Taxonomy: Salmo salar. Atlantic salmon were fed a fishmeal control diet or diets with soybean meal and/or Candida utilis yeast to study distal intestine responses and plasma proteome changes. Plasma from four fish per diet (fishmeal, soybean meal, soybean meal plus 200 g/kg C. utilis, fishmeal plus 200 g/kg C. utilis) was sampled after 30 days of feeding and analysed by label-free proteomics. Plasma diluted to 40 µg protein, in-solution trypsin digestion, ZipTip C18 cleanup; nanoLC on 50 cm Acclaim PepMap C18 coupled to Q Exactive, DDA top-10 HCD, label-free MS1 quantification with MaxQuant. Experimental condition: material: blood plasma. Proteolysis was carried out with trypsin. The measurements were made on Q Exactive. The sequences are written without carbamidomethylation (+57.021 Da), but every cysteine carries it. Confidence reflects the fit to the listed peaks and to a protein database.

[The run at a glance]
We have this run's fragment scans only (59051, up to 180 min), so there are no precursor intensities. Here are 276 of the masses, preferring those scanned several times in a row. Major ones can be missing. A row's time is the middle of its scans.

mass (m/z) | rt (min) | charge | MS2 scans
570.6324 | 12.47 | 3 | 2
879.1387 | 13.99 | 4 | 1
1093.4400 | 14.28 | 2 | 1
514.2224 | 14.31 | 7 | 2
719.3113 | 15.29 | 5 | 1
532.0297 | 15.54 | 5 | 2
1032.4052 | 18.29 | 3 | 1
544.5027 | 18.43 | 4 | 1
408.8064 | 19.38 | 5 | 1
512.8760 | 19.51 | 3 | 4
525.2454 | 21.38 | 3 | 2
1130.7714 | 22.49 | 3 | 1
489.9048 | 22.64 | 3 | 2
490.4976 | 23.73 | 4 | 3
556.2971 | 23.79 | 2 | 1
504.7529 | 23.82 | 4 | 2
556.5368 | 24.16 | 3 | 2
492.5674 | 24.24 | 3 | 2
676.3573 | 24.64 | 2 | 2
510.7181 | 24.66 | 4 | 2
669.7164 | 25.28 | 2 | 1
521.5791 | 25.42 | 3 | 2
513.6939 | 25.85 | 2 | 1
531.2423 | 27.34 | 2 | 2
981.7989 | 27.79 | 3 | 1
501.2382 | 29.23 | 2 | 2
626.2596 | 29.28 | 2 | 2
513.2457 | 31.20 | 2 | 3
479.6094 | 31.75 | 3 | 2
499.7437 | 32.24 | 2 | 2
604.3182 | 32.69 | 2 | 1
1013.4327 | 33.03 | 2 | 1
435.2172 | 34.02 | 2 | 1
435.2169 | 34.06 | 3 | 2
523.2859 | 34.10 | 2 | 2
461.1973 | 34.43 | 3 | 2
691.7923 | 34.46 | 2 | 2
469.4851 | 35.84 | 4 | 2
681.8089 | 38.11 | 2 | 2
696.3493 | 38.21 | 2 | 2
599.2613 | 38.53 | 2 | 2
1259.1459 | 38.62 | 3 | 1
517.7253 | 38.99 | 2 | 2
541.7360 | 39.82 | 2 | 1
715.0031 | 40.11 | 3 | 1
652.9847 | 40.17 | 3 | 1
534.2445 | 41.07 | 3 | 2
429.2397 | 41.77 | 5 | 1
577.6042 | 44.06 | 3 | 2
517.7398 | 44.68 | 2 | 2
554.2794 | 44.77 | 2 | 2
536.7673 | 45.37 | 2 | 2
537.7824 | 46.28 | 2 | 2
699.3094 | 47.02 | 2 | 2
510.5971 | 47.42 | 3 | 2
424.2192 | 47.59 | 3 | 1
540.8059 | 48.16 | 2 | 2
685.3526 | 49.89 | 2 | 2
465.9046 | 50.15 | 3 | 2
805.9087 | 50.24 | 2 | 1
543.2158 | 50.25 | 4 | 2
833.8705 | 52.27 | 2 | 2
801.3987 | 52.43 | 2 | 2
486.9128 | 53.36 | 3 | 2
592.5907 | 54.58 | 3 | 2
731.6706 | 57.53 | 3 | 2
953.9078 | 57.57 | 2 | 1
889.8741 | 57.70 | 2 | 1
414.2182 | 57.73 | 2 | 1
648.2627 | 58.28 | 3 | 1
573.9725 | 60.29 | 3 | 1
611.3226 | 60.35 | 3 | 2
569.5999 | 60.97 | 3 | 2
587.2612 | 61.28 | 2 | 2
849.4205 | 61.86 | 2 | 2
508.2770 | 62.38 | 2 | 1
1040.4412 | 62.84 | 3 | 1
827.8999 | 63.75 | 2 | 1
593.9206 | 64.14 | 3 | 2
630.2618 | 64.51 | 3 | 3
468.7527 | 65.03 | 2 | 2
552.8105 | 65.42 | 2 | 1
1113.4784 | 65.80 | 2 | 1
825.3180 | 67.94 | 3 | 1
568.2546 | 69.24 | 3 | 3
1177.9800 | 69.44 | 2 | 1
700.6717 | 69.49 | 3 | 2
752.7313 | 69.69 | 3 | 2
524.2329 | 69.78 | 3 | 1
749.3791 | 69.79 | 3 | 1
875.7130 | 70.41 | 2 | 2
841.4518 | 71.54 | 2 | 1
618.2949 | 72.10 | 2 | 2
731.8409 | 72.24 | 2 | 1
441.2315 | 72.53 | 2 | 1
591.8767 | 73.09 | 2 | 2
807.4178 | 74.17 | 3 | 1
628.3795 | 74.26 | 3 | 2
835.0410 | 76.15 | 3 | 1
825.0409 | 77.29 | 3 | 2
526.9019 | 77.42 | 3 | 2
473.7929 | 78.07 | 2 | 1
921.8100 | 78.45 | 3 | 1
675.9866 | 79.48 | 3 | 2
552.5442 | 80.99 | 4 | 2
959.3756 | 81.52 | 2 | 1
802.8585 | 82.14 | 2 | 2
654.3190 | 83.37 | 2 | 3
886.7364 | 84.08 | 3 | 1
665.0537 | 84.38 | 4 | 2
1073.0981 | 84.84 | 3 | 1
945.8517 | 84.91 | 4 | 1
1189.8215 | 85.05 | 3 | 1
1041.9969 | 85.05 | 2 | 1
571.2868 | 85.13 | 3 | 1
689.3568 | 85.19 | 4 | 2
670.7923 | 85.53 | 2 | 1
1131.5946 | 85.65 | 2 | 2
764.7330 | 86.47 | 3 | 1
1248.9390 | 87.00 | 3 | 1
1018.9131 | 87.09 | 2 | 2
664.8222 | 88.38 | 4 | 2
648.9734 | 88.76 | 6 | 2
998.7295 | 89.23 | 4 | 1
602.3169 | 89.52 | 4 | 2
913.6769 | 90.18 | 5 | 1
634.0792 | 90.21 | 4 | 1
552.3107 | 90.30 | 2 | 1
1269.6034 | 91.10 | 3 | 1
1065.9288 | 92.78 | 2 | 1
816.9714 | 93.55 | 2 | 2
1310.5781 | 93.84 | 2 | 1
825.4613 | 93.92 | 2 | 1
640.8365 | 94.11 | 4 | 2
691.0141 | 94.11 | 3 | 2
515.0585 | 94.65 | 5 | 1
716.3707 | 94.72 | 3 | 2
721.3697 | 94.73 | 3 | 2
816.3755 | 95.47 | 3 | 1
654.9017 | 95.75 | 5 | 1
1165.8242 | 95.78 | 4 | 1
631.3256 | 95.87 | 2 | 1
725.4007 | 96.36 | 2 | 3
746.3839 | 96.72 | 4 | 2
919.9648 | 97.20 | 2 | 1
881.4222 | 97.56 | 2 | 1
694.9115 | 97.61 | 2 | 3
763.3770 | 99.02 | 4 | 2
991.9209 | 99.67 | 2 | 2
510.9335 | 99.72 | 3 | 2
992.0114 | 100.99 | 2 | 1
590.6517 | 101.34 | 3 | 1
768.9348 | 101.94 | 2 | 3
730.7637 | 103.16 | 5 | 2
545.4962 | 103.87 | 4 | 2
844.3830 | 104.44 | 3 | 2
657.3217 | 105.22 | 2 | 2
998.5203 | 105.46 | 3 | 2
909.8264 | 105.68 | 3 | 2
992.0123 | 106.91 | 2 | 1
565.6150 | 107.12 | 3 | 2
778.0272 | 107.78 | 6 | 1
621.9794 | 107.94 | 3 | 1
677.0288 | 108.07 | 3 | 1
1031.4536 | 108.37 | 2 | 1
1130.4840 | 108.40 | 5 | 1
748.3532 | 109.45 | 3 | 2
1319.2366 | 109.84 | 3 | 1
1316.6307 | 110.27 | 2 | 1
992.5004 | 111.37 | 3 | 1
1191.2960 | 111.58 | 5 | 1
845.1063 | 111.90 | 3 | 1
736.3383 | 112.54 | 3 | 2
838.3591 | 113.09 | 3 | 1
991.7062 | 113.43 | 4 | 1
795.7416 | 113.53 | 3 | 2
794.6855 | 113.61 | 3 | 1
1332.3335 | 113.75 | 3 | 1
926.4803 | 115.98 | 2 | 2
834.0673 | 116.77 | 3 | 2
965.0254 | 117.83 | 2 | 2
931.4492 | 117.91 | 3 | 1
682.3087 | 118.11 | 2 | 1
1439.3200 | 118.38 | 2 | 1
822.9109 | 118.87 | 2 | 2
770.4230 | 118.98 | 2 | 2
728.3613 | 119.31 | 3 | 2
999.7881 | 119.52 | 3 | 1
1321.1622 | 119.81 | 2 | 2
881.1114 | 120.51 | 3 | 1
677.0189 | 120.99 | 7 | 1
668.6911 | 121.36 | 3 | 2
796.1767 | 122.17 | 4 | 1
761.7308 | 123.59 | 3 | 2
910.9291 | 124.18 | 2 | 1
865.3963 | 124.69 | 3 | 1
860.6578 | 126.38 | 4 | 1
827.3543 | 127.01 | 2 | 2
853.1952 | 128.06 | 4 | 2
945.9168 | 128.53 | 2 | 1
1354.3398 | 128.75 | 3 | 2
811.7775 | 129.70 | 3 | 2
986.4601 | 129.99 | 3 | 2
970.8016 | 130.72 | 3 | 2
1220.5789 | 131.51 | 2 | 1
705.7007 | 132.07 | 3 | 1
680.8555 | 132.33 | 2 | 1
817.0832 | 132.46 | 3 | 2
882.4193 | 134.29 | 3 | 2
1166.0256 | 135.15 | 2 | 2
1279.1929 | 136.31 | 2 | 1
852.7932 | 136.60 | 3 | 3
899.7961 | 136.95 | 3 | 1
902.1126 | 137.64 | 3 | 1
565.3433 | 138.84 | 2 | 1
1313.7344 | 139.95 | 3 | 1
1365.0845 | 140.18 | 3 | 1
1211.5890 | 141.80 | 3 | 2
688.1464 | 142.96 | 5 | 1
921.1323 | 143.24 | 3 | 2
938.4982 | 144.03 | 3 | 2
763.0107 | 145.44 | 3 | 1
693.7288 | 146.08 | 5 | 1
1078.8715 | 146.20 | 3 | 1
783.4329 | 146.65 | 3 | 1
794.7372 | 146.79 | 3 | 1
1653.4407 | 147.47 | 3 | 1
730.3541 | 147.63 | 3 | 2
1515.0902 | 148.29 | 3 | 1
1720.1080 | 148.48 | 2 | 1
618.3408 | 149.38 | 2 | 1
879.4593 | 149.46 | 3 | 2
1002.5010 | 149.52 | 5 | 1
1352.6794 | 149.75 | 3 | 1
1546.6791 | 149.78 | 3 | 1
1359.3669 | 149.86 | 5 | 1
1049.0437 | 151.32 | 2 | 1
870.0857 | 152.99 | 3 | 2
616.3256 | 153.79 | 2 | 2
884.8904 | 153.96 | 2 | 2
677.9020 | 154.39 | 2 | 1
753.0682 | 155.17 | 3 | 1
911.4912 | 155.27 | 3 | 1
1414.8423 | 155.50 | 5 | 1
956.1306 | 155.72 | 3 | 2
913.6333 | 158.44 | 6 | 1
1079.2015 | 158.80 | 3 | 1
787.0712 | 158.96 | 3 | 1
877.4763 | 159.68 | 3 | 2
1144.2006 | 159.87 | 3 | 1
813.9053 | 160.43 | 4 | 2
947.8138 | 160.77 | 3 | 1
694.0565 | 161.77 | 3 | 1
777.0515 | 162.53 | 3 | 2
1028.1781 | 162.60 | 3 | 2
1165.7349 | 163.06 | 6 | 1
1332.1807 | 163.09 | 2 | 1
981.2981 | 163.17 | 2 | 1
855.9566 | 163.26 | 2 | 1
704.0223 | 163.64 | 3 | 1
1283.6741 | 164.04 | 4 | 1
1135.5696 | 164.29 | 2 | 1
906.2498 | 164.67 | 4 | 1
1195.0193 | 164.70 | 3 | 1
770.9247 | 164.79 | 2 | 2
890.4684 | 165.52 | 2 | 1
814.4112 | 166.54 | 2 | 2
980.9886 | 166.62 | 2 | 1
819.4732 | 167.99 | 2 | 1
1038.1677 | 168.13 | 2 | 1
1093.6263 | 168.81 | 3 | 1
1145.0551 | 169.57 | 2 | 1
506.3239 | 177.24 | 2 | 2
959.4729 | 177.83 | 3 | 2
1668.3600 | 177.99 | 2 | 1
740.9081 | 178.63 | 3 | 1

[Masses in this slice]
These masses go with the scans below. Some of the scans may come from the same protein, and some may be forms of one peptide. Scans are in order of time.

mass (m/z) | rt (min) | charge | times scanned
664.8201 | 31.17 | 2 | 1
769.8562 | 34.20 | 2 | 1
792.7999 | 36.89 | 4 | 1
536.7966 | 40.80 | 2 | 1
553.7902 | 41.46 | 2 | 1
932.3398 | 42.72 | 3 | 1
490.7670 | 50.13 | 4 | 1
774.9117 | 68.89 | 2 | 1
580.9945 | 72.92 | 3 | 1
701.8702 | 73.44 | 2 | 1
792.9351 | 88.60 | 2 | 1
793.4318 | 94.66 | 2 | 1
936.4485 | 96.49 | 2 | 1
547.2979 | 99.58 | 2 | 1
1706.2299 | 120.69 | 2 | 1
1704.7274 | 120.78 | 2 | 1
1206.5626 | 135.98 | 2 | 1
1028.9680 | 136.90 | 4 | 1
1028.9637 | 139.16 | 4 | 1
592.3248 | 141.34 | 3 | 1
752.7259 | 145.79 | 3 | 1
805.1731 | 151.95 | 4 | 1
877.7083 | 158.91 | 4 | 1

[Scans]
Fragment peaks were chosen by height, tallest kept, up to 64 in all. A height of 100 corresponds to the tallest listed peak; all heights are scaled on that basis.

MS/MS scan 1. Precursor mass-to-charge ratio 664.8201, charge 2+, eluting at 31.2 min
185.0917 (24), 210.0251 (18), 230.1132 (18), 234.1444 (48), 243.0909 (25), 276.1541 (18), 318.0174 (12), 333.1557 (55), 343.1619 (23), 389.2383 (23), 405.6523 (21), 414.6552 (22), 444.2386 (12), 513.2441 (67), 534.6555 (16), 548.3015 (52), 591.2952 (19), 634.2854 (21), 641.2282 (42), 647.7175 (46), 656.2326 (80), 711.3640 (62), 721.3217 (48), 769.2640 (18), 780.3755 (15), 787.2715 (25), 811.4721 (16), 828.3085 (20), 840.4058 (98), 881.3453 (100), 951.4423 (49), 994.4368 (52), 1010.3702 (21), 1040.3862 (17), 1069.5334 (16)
Peptide call: ASTTQEYSNLSK
Match confidence: probable
Peak assignments: y2 at 234.1444, b4-H2O at 343.1619, y4-NH3 at 444.2386, y5 at 548.3015, y6 at 711.3640, y7 at 840.4058, y8-NH3 at 951.4423

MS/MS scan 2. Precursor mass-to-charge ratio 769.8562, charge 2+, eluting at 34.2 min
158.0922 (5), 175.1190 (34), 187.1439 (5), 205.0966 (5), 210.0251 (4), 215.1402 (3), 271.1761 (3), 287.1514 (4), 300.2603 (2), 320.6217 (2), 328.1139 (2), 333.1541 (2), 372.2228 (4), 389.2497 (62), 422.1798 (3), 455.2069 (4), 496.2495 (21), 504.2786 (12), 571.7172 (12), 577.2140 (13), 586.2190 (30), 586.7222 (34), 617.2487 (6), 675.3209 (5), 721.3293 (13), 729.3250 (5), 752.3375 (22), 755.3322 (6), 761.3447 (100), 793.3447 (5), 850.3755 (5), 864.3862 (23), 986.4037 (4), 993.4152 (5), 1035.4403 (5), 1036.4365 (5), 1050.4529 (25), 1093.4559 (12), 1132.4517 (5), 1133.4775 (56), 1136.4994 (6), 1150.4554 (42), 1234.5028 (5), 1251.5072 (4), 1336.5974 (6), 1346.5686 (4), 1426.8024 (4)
Peptide call: QGFRGEACEDTLR
Match confidence: confident
Peak assignments: a2 at 158.0922, y1 at 175.1190, int(TL-CO) at 187.1439, int(GF) at 205.0966, int(TL) at 215.1402, y2-NH3 at 271.1761, b3 at 333.1541, y3-NH3 at 372.2228, y3 at 389.2497, y4 at 504.2786, b11-H2O++ at 617.2487, b6 at 675.3209, b7-NH3 at 729.3250, precursor-NH3++ at 761.3447, y6 at 793.3447, y7 at 864.3862, b9 at 1035.4403, b9 isotope at 1036.4365, y9 at 1050.4529, b10-H2O at 1132.4517, b10 at 1150.4554, b11 at 1251.5072, y11-NH3 at 1336.5974, b12-H2O at 1346.5686

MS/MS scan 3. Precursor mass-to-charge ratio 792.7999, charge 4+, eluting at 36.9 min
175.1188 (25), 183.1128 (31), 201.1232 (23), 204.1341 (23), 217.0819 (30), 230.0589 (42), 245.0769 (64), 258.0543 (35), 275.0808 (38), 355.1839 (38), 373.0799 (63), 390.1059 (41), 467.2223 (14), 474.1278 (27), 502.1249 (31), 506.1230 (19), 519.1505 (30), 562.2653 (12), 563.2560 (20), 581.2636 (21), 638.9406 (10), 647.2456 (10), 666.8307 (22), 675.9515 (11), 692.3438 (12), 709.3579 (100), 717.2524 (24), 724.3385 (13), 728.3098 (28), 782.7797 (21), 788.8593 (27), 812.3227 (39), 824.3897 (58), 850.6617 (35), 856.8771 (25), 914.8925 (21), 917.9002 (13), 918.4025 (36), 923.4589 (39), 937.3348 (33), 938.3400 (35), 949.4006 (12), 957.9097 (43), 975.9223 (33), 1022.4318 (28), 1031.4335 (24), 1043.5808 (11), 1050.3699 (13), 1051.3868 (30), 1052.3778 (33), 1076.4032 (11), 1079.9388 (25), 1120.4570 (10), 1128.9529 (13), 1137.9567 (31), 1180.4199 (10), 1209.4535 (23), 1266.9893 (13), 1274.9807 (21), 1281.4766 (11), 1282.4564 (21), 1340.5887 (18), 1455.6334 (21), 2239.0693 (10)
Peptide call: CNDEVDCDDESDEKDCEQVDYRQDK as its M+2 isotope
Match confidence: confident
Peak assignments: int(ES) at 217.0819, int(DE) at 245.0769, b2-NH3 at 258.0543, b2 at 275.0808, y5++ at 355.1839, b3-NH3 at 373.0799, b3 at 390.1059, b4-NH3 at 502.1249, b4 at 519.1505, int(DYRQ) at 563.2560, y15+++ at 638.9406, y5-NH3 at 692.3438, y5 at 709.3579, y11++ at 728.3098, y6 at 824.3897, y13++ at 856.8771, y7 at 923.4589, y15-NH3++ at 949.4006, y15++ at 957.9097, y16++ at 1022.4318, y17++ at 1079.9388, y18-NH3++ at 1128.9529, y20++ at 1274.9807, y10 at 1340.5887, y11 at 1455.6334

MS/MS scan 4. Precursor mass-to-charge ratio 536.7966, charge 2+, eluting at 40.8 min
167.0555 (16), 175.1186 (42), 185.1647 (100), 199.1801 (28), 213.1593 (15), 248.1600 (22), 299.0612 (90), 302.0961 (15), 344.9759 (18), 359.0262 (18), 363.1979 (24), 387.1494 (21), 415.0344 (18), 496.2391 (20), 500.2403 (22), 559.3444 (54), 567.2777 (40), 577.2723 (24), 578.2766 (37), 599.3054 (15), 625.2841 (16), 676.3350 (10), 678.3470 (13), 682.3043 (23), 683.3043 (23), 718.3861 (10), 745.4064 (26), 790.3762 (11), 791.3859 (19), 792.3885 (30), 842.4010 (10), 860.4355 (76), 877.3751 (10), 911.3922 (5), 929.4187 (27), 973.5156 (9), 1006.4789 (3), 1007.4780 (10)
Peptide call: VIDGEPTITK
Match confidence: probable
Peak assignments: a2 at 185.1647, b2 at 213.1593, y2 at 248.1600, int(DGE) at 302.0961, b5-H2O at 496.2391, y5 at 559.3444, y7 at 745.4064, y8 at 860.4355, y9 at 973.5156

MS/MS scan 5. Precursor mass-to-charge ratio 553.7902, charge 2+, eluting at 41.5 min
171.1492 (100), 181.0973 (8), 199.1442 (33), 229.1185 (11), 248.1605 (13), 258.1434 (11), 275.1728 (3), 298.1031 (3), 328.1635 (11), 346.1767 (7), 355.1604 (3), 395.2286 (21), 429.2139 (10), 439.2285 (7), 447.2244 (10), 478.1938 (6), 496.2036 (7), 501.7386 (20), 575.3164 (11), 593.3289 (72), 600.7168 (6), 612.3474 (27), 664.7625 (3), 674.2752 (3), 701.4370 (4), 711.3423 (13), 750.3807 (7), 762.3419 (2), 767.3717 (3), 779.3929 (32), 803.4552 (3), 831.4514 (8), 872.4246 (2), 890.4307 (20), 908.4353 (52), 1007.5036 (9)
Peptide call: VVEGEPTFTK
Match confidence: confident
Peak assignments: a2 at 171.1492, b2 at 199.1442, int(VE) at 229.1185, y2 at 248.1605, int(PTF-H2O) at 328.1635, int(PTF) at 346.1767, y3 at 395.2286, int(PTFT) at 447.2244, y5-H2O at 575.3164, y5 at 593.3289, y7 at 779.3929, y8-H2O at 890.4307, y8 at 908.4353, y9 at 1007.5036

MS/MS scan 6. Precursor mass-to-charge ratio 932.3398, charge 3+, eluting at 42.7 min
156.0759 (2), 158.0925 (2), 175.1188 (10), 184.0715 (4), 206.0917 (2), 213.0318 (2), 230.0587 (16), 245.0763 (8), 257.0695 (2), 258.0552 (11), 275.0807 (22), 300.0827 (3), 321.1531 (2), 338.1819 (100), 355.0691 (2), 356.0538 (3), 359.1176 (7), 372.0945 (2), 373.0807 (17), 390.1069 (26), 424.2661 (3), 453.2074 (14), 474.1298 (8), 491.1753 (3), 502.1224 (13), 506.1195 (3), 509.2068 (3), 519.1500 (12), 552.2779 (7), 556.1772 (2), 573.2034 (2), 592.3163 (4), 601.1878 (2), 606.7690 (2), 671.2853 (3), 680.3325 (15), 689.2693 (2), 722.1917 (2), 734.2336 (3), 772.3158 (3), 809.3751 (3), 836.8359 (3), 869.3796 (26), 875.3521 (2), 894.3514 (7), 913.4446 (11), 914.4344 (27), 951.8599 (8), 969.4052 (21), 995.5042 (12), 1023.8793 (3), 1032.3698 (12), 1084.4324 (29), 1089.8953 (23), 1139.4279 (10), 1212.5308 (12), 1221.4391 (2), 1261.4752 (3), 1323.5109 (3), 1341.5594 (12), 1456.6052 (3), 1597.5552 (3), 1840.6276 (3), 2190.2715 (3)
Peptide call: CNDEVDCDDESDEKDCEQVDYR
Match confidence: confident
Peak assignments: y1-NH3 at 158.0925, y1 at 175.1188, int(DE) at 245.0763, b2-H2O at 257.0695, b2-NH3 at 258.0552, b2 at 275.0807, y2-NH3 at 321.1531, y2 at 338.1819, int(NDE) at 359.1176, b3-H2O at 372.0945, b3-NH3 at 373.0807, b3 at 390.1069, y3 at 453.2074, b4-NH3 at 502.1224, int(DCDD) at 506.1195, b4 at 519.1500, y4 at 552.2779, b5-NH3 at 601.1878, y9++ at 606.7690, y10++ at 671.2853, y5 at 680.3325, y12++ at 772.3158, y6 at 809.3751, y13++ at 836.8359, y14++ at 894.3514, y15++ at 951.8599, y7 at 969.4052, y8 at 1084.4324, y9 at 1212.5308, y10 at 1341.5594, y11 at 1456.6052

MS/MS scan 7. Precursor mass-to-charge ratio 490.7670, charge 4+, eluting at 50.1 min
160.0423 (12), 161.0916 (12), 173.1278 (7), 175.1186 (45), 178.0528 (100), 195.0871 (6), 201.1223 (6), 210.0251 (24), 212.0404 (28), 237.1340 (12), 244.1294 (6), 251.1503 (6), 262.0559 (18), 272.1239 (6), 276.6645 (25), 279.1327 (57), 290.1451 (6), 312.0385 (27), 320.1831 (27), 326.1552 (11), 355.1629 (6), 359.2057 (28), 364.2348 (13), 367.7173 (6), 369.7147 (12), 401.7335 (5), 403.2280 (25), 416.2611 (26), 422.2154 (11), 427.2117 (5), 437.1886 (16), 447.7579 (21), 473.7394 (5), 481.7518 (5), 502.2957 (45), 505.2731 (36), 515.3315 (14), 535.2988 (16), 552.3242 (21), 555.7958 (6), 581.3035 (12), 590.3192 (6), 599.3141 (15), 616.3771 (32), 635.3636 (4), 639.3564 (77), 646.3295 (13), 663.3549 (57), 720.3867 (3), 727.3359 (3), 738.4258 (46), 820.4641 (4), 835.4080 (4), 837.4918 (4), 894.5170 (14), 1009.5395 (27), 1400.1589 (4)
Peptide call: IIHGNQVSTN[+0.9840]GVVHVIDR as its M+1 isotope
Match confidence: probable
Peak assignments: y1 at 175.1186, int(HG) at 195.0871, int(VH) at 237.1340, int(IH) at 251.1503, int(N[+0.9840]GV) at 272.1239, y2 at 290.1451, y5++ at 320.1831, b3 at 364.2348, y6++ at 369.7147, y3 at 403.2280, int(IHGN) at 422.2154, int(HGNQ) at 437.1886, y8++ at 447.7579, y4 at 502.2957, y9++ at 505.2731, b5 at 535.2988, y10++ at 555.7958, y11++ at 599.3141, a6 at 635.3636, y5 at 639.3564, b6-NH3 at 646.3295, b6 at 663.3549, y6 at 738.4258, y7-NH3 at 820.4641, y7 at 837.4918, y8 at 894.5170, y9 at 1009.5395

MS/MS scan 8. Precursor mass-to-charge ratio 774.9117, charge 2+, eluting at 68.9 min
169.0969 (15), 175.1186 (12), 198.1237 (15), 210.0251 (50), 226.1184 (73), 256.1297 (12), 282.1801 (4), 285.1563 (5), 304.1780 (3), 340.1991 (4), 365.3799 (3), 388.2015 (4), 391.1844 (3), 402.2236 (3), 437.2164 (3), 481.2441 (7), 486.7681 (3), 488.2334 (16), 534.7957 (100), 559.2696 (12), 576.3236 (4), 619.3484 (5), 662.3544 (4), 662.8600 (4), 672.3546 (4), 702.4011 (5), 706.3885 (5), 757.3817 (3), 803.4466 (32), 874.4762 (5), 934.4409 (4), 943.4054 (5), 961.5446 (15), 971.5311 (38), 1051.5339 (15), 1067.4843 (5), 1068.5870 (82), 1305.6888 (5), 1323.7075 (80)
Peptide call: PQPGTPPAPSSPFLR
Match confidence: confident
Peak assignments: int(PA) at 169.0969, y1 at 175.1186, a2 at 198.1237, b2 at 226.1184, int(PGT) at 256.1297, y7++ at 402.2236, b5 at 481.2441, y10++ at 534.7957, y5 at 619.3484, y13++ at 662.3544, y13++ isotope at 662.8600, y6 at 706.3885, y7 at 803.4466, y8 at 874.4762, y9 at 971.5311, y10 at 1068.5870, y13-H2O at 1305.6888, y13 at 1323.7075

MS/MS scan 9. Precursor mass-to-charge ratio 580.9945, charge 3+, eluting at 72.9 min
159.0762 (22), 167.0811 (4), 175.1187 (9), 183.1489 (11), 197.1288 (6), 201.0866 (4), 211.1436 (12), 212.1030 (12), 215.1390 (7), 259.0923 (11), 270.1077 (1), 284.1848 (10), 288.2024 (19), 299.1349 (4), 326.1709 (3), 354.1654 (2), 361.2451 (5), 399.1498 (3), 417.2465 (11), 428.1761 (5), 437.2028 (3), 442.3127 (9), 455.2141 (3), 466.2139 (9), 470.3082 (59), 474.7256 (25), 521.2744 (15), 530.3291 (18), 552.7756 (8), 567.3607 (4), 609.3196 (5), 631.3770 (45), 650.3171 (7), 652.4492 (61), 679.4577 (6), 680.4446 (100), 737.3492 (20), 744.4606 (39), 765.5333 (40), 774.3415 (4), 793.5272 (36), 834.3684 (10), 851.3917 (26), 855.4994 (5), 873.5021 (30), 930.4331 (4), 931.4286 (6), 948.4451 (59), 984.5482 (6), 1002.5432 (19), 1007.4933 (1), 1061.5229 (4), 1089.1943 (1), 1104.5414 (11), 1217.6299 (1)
Peptide call: RLTVPILPNSECTLK
Match confidence: confident
Peak assignments: int(PI-CO) at 183.1489, int(VP) at 197.1288, int(PI) at 211.1436, int(PN) at 212.1030, int(LT) at 215.1390, b5++ at 284.1848, int(PNS) at 299.1349, y3 at 361.2451, int(PNSE) at 428.1761, a4 at 442.3127, y8-NH3++ at 466.2139, b4 at 470.3082, y8++ at 474.7256, y4 at 521.2744, b5 at 567.3607, y5 at 650.3171, a6 at 652.4492, b6 at 680.4446, y6 at 737.3492, a7 at 765.5333, b7 at 793.5272, y7-NH3 at 834.3684, y7 at 851.3917, y8-H2O at 930.4331, y8 at 948.4451, y9 at 1061.5229
Probably mixed in: SAEELTLELR (2+, m/z 580.81): b2 at 159.0762, y1 at 175.1187, y2 at 288.2024, y3 at 417.2465, y4 at 530.3291, y5 at 631.3770, y6 at 744.4606, y7 at 873.5021, y8 at 1002.5432

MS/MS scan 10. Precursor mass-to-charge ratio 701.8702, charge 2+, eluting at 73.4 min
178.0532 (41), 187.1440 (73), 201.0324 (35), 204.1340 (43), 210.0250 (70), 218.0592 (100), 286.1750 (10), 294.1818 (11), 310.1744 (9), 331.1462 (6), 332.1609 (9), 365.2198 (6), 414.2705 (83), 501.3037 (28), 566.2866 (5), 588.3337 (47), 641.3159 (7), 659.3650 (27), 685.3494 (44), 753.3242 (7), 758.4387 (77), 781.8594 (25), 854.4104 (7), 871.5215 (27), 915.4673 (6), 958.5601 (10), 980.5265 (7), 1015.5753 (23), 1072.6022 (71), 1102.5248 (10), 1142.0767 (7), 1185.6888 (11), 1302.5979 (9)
Peptide call: GCLGGSIGISSPIGK
Match confidence: confident
Peak assignments: y2 at 204.1340, b2 at 218.0592, b3 at 331.1462, y4 at 414.2705, y5 at 501.3037, y6 at 588.3337, y8 at 758.4387, y9 at 871.5215, y10 at 958.5601, y11 at 1015.5753, y12 at 1072.6022, y13 at 1185.6888

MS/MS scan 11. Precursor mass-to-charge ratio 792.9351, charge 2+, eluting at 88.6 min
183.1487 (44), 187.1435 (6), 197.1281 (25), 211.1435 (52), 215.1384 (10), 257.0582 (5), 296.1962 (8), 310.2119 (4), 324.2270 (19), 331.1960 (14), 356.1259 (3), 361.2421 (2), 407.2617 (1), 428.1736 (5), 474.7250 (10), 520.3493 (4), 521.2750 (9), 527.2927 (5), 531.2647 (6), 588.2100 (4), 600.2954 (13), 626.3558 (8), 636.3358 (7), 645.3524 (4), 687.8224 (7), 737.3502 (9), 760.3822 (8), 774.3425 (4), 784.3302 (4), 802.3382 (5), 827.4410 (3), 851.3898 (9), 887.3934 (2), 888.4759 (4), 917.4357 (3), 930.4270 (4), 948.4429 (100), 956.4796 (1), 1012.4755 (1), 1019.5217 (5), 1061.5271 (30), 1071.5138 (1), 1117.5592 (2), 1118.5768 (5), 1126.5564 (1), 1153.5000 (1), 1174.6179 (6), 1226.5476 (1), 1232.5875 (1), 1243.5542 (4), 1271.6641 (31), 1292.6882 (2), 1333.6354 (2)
Relative to scan 9, this peptide measures about 156.11 Da lighter. Shared peaks include that scan's y3, y4, y6, y7, y8, y8++ and y9.
Peptide call: LTVPILPNSECTLK
Match confidence: confident
Peak assignments: int(PI-CO) at 183.1487, a2 at 187.1435, b2-H2O at 197.1281, int(PI) at 211.1435, b2 at 215.1384, b3-H2O at 296.1962, int(VPI) at 310.2119, int(PIL) at 324.2270, y3 at 361.2421, int(PNSE) at 428.1736, y8++ at 474.7250, y4 at 521.2750, y9++ at 531.2647, int(PNSEC) at 588.2100, y11++ at 636.3358, y6 at 737.3502, y7 at 851.3898, y8-H2O at 930.4270, y8 at 948.4429, y9 at 1061.5271, y10 at 1174.6179, y11 at 1271.6641

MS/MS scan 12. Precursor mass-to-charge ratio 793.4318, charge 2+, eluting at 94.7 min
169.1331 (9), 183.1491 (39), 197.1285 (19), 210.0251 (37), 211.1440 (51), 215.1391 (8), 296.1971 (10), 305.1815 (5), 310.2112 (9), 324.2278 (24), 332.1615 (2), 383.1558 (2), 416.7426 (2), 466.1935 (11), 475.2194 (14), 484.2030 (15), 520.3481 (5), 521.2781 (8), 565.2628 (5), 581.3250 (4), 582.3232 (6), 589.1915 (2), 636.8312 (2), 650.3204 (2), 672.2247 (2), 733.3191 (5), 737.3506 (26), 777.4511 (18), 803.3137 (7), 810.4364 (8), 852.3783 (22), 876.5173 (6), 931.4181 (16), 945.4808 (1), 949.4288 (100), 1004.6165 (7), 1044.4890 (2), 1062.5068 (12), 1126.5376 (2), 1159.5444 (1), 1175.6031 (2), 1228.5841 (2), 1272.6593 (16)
Against scan 11, this peptide measures about 0.99 Da heavier. Recurring here: that scan's b2, y4 and y6. Moved by the same mass, divided by the ion's charge: that scan's y7 to 852.3783, y8 to 949.4288, y8++ to 475.2194, y9 to 1062.5068, y10 to 1175.6031.
Peptide call: LTVPILPN[+0.9840]SECTLK
Match confidence: confident
Peak assignments: int(PI-CO) at 183.1491, b2-H2O at 197.1285, int(PI) at 211.1440, b2 at 215.1391, b3-H2O at 296.1971, int(VPI) at 310.2112, int(PIL) at 324.2278, y8++ at 475.2194, y4 at 521.2781, int(PN[+0.9840]SEC) at 589.1915, y11++ at 636.8312, y5 at 650.3204, y6 at 737.3506, y7 at 852.3783, y8-H2O at 931.4181, y8 at 949.4288, y9 at 1062.5068, y10 at 1175.6031, y11 at 1272.6593

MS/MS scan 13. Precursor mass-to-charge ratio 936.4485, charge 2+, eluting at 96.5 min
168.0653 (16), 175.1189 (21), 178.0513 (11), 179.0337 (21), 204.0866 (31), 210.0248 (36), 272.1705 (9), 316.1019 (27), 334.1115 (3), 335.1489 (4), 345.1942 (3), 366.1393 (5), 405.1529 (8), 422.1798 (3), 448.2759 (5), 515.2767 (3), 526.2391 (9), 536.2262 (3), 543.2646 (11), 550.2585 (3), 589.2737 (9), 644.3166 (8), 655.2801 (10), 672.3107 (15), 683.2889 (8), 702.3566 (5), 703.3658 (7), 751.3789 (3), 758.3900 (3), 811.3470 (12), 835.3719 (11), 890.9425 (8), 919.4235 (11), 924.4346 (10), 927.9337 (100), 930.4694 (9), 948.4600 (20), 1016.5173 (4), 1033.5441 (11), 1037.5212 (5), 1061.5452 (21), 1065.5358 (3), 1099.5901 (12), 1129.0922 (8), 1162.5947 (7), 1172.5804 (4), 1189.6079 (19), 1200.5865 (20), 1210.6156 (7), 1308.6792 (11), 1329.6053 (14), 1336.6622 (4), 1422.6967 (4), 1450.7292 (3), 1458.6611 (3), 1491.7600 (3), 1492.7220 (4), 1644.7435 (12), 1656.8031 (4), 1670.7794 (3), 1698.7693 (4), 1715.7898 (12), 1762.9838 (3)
Peptide call: RAWEEYLLQFNSCR
Match confidence: confident
Peak assignments: y1 at 175.1189, y2 at 335.1489, y3-NH3 at 405.1529, y3 at 422.1798, b4-NH3 at 526.2391, y4 at 536.2262, b4 at 543.2646, a5 at 644.3166, b5-NH3 at 655.2801, b5 at 672.3107, y5 at 683.2889, y6 at 811.3470, b6 at 835.3719, y7 at 924.4346, precursor-NH3++ at 927.9337, b7 at 948.4600, a8 at 1033.5441, y8 at 1037.5212, b8 at 1061.5452, b9-NH3 at 1172.5804, b9 at 1189.6079, y9 at 1200.5865, a10 at 1308.6792, y10 at 1329.6053, b10 at 1336.6622, b11 at 1450.7292, y11 at 1458.6611, y12 at 1644.7435, y13-NH3 at 1698.7693, y13 at 1715.7898

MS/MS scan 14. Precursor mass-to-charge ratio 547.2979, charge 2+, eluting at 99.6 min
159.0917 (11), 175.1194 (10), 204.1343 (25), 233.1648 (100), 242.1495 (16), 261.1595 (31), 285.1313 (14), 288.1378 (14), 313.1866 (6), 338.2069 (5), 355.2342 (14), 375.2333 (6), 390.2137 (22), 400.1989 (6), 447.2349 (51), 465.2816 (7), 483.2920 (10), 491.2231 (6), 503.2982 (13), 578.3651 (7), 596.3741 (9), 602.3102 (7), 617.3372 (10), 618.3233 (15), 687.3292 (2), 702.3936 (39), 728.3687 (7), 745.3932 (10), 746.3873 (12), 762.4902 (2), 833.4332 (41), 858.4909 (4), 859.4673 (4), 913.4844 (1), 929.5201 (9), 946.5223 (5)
Peptide call: FLMGVVGWGK
Match confidence: confident
Peak assignments: Imm-W at 159.0917, y2 at 204.1343, a2 at 233.1648, b2 at 261.1595, int(MGV) at 288.1378, int(GVVG) at 313.1866, y3 at 390.2137, int(VGWG) at 400.1989, y4 at 447.2349, y7 at 702.3936, y8 at 833.4332, y9 at 946.5223

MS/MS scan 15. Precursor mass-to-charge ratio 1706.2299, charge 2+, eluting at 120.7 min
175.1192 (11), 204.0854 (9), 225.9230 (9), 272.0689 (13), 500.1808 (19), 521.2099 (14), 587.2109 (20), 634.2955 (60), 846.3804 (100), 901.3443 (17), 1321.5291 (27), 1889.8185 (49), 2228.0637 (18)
Peptide call: QCLDSQWEELACPTAQAVCWEPDICGER as its M+3 isotope
Match confidence: possible
Lower-ranked matches: QCLDSQWEELACPTAQ[+0.9840]AVCWEPDICGER as its M+2 isotope [unlikely]
Peak assignments, assuming the first: y1 at 175.1192, b2-NH3 at 272.0689, b4-NH3 at 500.1808, y4 at 521.2099, b5-NH3 at 587.2109, y5 at 634.2955, y7 at 846.3804, b7-NH3 at 901.3443, y10 at 1321.5291

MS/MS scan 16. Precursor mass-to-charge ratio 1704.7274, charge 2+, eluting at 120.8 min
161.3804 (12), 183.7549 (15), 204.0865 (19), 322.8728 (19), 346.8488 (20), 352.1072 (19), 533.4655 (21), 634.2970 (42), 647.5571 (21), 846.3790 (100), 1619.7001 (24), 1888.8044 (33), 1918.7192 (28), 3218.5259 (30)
Peptide call: QCLDSQWEELACPTAQAVCWEPDICGER
Match confidence: possible
Peak assignments: y5 at 634.2970, y7 at 846.3790, y13 at 1619.7001, y16 at 1888.8044

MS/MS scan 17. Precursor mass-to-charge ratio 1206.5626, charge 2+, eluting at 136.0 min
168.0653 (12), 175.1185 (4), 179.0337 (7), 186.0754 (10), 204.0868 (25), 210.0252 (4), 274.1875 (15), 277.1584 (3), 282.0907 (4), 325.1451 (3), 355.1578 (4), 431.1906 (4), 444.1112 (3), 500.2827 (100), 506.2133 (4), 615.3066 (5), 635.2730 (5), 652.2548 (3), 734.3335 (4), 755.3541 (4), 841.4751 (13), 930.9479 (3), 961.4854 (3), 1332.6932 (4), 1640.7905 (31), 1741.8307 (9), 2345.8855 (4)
Peptide call: GSFTMFTPSNEAWDLLDPEVR
Match confidence: probable
Peak assignments: y1 at 175.1185, y2 at 274.1875, y4 at 500.2827, b5-H2O at 506.2133, y5 at 615.3066, y7 at 841.4751, y14 at 1640.7905, y15 at 1741.8307

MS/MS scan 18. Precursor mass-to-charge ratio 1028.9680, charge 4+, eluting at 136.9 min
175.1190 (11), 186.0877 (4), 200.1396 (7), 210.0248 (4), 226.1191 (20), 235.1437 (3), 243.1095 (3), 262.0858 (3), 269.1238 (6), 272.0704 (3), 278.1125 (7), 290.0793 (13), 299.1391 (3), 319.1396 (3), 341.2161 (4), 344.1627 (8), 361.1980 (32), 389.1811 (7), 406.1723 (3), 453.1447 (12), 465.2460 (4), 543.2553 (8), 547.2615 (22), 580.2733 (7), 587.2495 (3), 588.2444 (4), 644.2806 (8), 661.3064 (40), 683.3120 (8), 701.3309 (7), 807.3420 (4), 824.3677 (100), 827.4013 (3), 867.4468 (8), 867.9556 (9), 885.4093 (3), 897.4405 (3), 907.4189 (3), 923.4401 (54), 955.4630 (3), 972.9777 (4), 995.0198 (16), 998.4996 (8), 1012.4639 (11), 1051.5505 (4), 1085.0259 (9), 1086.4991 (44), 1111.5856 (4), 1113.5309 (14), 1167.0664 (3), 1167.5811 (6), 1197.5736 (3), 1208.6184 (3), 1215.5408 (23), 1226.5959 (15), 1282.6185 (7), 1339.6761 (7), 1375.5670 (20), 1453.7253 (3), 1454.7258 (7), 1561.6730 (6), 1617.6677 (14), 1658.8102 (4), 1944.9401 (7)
Peptide call: GTQGFN[+0.9840]ILTGEFVDHVLDPQYYGGQCEYVYNGEWR
Match confidence: possible
Lower-ranked matches: GTQGFNILTGEFVDHVLDPQYYGGQCEYVYNGEWR as its M+1 isotope [unlikely]
Peak assignments, assuming the first: y1 at 175.1190, int(QG) at 186.0877, int(PQ) at 226.1191, int(GGQ) at 243.1095, int(CE-CO) at 262.0858, b3-H2O at 269.1238, int(CE-H2O) at 272.0704, int(YN) at 278.1125, int(CE) at 290.0793, b4 at 344.1627, y2 at 361.1980, int(PQY) at 389.1811, int(YGGQ) at 406.1723, int(CEY) at 453.1447, int(DHVL) at 465.2460, y4 at 547.2615, b6-H2O at 588.2444, y5-NH3 at 644.2806, y5 at 661.3064, b7-H2O at 701.3309, y6-NH3 at 807.3420, y6 at 824.3677, y7 at 923.4401, b18++ at 972.9777, y8 at 1086.4991, b21++ at 1167.0664, y9 at 1215.5408, y10 at 1375.5670, y13 at 1617.6677, b18 at 1944.9401

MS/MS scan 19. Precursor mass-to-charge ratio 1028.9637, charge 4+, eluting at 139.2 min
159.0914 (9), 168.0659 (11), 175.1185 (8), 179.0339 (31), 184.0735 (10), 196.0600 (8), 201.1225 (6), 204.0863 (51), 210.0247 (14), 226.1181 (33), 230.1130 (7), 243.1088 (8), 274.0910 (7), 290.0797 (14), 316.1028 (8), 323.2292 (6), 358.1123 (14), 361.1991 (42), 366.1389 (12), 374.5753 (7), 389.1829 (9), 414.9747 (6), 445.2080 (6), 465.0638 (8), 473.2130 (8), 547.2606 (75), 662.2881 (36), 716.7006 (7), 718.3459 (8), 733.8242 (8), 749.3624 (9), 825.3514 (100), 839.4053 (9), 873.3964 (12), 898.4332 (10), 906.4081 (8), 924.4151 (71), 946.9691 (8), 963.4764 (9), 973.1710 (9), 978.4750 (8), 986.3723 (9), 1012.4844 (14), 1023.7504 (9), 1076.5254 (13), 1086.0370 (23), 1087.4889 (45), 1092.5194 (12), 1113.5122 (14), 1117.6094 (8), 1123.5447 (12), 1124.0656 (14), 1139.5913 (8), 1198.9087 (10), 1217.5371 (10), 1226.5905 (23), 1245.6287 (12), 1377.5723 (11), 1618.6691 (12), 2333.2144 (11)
Peptide call: GTQGFNILTGEFVDHVLDPQYYGGQCEYVYN[+0.9840]GEWR
Match confidence: probable
Peak assignments: Imm-W at 159.0914, y1 at 175.1185, int(PQ) at 226.1181, int(TQ) at 230.1130, int(GGQ) at 243.1088, int(CE) at 290.0797, y2 at 361.1991, int(PQY) at 389.1829, b5-H2O at 473.2130, y4 at 547.2606, y5 at 662.2881, b7 at 718.3459, y6 at 825.3514, y7-H2O at 906.4081, y7 at 924.4151, b18-H2O++ at 963.4764, b19-NH3++ at 1012.4844, b20-NH3++ at 1076.5254, y8 at 1087.4889, y13 at 1618.6691

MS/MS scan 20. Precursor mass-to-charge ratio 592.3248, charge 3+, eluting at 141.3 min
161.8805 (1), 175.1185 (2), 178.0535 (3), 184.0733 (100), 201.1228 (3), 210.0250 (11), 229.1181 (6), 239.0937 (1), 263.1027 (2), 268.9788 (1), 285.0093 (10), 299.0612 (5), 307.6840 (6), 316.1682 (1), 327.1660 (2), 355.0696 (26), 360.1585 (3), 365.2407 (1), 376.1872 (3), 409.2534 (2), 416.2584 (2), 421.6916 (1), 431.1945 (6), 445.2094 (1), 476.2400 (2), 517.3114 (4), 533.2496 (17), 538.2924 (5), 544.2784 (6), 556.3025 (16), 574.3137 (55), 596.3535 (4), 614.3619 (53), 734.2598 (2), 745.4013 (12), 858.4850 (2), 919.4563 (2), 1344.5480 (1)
Peptide call: VTDNRLNIKSSGLNSR as its M+1 isotope
Match confidence: unlikely
Peak assignments: y1 at 175.1185, b2 at 201.1228, y3 at 376.1872, y10++ at 538.2924

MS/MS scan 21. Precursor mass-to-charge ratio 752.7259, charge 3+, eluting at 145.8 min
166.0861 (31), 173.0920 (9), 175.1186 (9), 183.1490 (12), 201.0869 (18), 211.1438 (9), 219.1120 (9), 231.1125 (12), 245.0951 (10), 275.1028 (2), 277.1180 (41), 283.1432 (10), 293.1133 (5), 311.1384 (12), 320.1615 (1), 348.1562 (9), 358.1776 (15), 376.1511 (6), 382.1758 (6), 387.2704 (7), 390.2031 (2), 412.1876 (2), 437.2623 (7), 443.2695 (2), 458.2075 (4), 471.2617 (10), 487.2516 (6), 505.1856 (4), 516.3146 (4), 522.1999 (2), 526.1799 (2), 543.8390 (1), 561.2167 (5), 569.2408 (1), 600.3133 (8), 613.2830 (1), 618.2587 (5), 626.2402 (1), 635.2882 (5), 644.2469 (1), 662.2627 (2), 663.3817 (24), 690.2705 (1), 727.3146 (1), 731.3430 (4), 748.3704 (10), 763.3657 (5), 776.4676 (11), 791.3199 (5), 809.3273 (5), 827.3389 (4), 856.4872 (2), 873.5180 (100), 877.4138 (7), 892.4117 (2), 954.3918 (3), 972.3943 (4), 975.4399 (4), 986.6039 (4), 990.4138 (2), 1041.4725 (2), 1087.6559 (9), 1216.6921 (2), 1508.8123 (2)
Peptide call: YNPM[+15.9949]LIEYETLPIFELVR
Match confidence: confident
Peak assignments: y1 at 175.1186, int(LP-CO) at 183.1490, int(LP) at 211.1438, int(PM[+15.9949]) at 245.0951, int(EY-H2O) at 275.1028, int(FE) at 277.1180, int(EY) at 293.1133, int(PM[+15.9949]L) at 358.1776, y3 at 387.2704, int(IFE) at 390.2031, y7++ at 437.2623, int(PM[+15.9949]LI) at 471.2617, int(PIFE) at 487.2516, y4 at 516.3146, b4 at 522.1999, b5-NH3 at 618.2587, b5 at 635.2882, y5 at 663.3817, b6-NH3 at 731.3430, b6 at 748.3704, int(PM[+15.9949]LIEY) at 763.3657, y6 at 776.4676, y7-NH3 at 856.4872, y7 at 873.5180, b7 at 877.4138, y8 at 986.6039, y9 at 1087.6559, y10 at 1216.6921, y12 at 1508.8123

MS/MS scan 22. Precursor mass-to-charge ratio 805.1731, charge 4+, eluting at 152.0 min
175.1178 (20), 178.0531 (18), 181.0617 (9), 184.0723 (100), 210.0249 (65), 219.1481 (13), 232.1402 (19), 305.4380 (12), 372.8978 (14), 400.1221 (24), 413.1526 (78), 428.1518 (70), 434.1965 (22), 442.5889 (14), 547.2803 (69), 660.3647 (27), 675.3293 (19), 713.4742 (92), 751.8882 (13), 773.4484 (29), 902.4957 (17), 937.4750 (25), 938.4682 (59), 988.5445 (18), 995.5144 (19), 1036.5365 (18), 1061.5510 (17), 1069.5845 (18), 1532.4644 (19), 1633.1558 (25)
Peptide call: EGSN[+0.9840]GALHLMSSLIKPAQTTLYELLISDGR as its M+2 isotope
Match confidence: possible
Peak assignments: y1 at 175.1178, y2 at 232.1402, y4 at 434.1965, y5 at 547.2803, y6 at 660.3647, y7 at 773.4484, y8 at 902.4957, b28+++ at 995.5144

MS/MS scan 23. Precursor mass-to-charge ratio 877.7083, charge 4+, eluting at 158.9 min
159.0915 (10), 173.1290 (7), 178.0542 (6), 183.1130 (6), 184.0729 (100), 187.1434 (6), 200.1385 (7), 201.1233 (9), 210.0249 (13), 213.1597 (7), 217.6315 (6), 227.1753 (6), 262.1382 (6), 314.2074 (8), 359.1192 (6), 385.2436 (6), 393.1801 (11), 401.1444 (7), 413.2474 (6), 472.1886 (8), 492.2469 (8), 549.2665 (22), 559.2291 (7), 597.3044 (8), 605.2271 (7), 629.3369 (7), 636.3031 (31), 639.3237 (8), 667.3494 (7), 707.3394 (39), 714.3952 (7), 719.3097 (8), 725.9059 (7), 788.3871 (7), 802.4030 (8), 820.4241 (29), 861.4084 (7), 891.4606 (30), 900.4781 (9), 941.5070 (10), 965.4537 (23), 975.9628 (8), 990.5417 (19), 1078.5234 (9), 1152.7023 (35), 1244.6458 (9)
Peptide call: VITAVGN[+0.9840]TIKDILEVNEDLSSFSAVALASGVMDK
Match confidence: possible
Lower-ranked matches: VITAVGNTIKDILEVN[+0.9840]EDLSSFSAVALASGVMDK [possible]; VITAVGNTIKDILEVNEDLSSFSAVALASGVMDK as its M+1 isotope [unlikely]
Peak assignments, assuming the first: b2 at 213.1597, y2 at 262.1382, b3 at 314.2074, int(NED) at 359.1192, b4 at 385.2436, y3 at 393.1801, y4 at 492.2469, y5 at 549.2665, y6 at 636.3031, y7 at 707.3394, b14-H2O++ at 725.9059, y8 at 820.4241, y9 at 891.4606

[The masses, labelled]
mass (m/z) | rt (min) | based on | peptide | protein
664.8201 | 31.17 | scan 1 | ASTTQEYSNLSK | postna
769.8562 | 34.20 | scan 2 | QGFRGEACEDTLR | c8a
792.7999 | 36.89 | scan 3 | CNDEVDCDDESDEKDCEQVDYRQDK as its M+2 isotope | c8a
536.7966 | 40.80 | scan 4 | VIDGEPTITK | postna
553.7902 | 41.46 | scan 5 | VVEGEPTFTK | postna
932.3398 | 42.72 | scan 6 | CNDEVDCDDESDEKDCEQVDYR | c8a
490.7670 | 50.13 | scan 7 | IIHGNQVSTN[+0.9840]GVVHVIDR as its M+1 isotope | postna
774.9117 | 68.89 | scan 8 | PQPGTPPAPSSPFLR | f7i
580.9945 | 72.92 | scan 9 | RLTVPILPNSECTLK | f7i
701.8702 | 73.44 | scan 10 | GCLGGSIGISSPIGK | c8a
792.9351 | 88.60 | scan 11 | LTVPILPNSECTLK | f7i
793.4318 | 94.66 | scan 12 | LTVPILPN[+0.9840]SECTLK | f7i
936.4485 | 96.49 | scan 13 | RAWEEYLLQFNSCR | c8a
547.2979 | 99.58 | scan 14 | FLMGVVGWGK | f7i
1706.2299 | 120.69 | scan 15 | QCLDSQWEELACPTAQAVCWEPDICGER as its M+3 isotope (only a guess) | c8a, if the peptide is right
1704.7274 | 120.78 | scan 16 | QCLDSQWEELACPTAQAVCWEPDICGER (uncertain) | c8a, if the peptide is right
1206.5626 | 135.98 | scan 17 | GSFTMFTPSNEAWDLLDPEVR | postna
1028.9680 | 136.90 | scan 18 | GTQGFN[+0.9840]ILTGEFVDHVLDPQYYGGQCEYVYNGEWR (only a guess) | c8a, if the peptide is right
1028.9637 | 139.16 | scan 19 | GTQGFNILTGEFVDHVLDPQYYGGQCEYVYN[+0.9840]GEWR | c8a
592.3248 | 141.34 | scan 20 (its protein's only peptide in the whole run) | VTDNRLNIKSSGLNSR as its M+1 isotope (only a guess) | Centrosome-associated protein CEP250 (A0ABM3ELQ9), if the peptide is right (rests on one peptide)
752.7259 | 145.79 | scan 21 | YNPM[+15.9949]LIEYETLPIFELVR | c8a
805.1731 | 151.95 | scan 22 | EGSN[+0.9840]GALHLMSSLIKPAQTTLYELLISDGR as its M+2 isotope (uncertain) | postna, if the peptide is right
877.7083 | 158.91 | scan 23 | VITAVGN[+0.9840]TIKDILEVNEDLSSFSAVALASGVMDK (uncertain) | postna

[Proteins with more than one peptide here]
- Scans 1, 4, 5, 7, 17 and 23: 6 peptides of Periostin isoform X1 (postna, A0ABM3CHZ7). These scans cover residues 110-121, 130-150, 211-262, 707-716 and 733-742 of its 945 residues. Scan 22 may belong here too.
- Scans 2, 3, 6, 10, 13, 19 and 21: 7 peptides of Complement component C8 alpha chain (c8a, A0A1S3LZ65). These scans cover residues 147-171, 184-218, 401-415, 483-500, 517-530 and 553-565 of its 615 residues. Scans 15, 16 and 18 may belong here too.
- Scans 8, 9, 11, 12 and 14: 4 peptides of Coagulation factor VIIi (f7i, A0ABM3D8P3). These scans cover residues 328-357 and 396-405 of its 480 residues.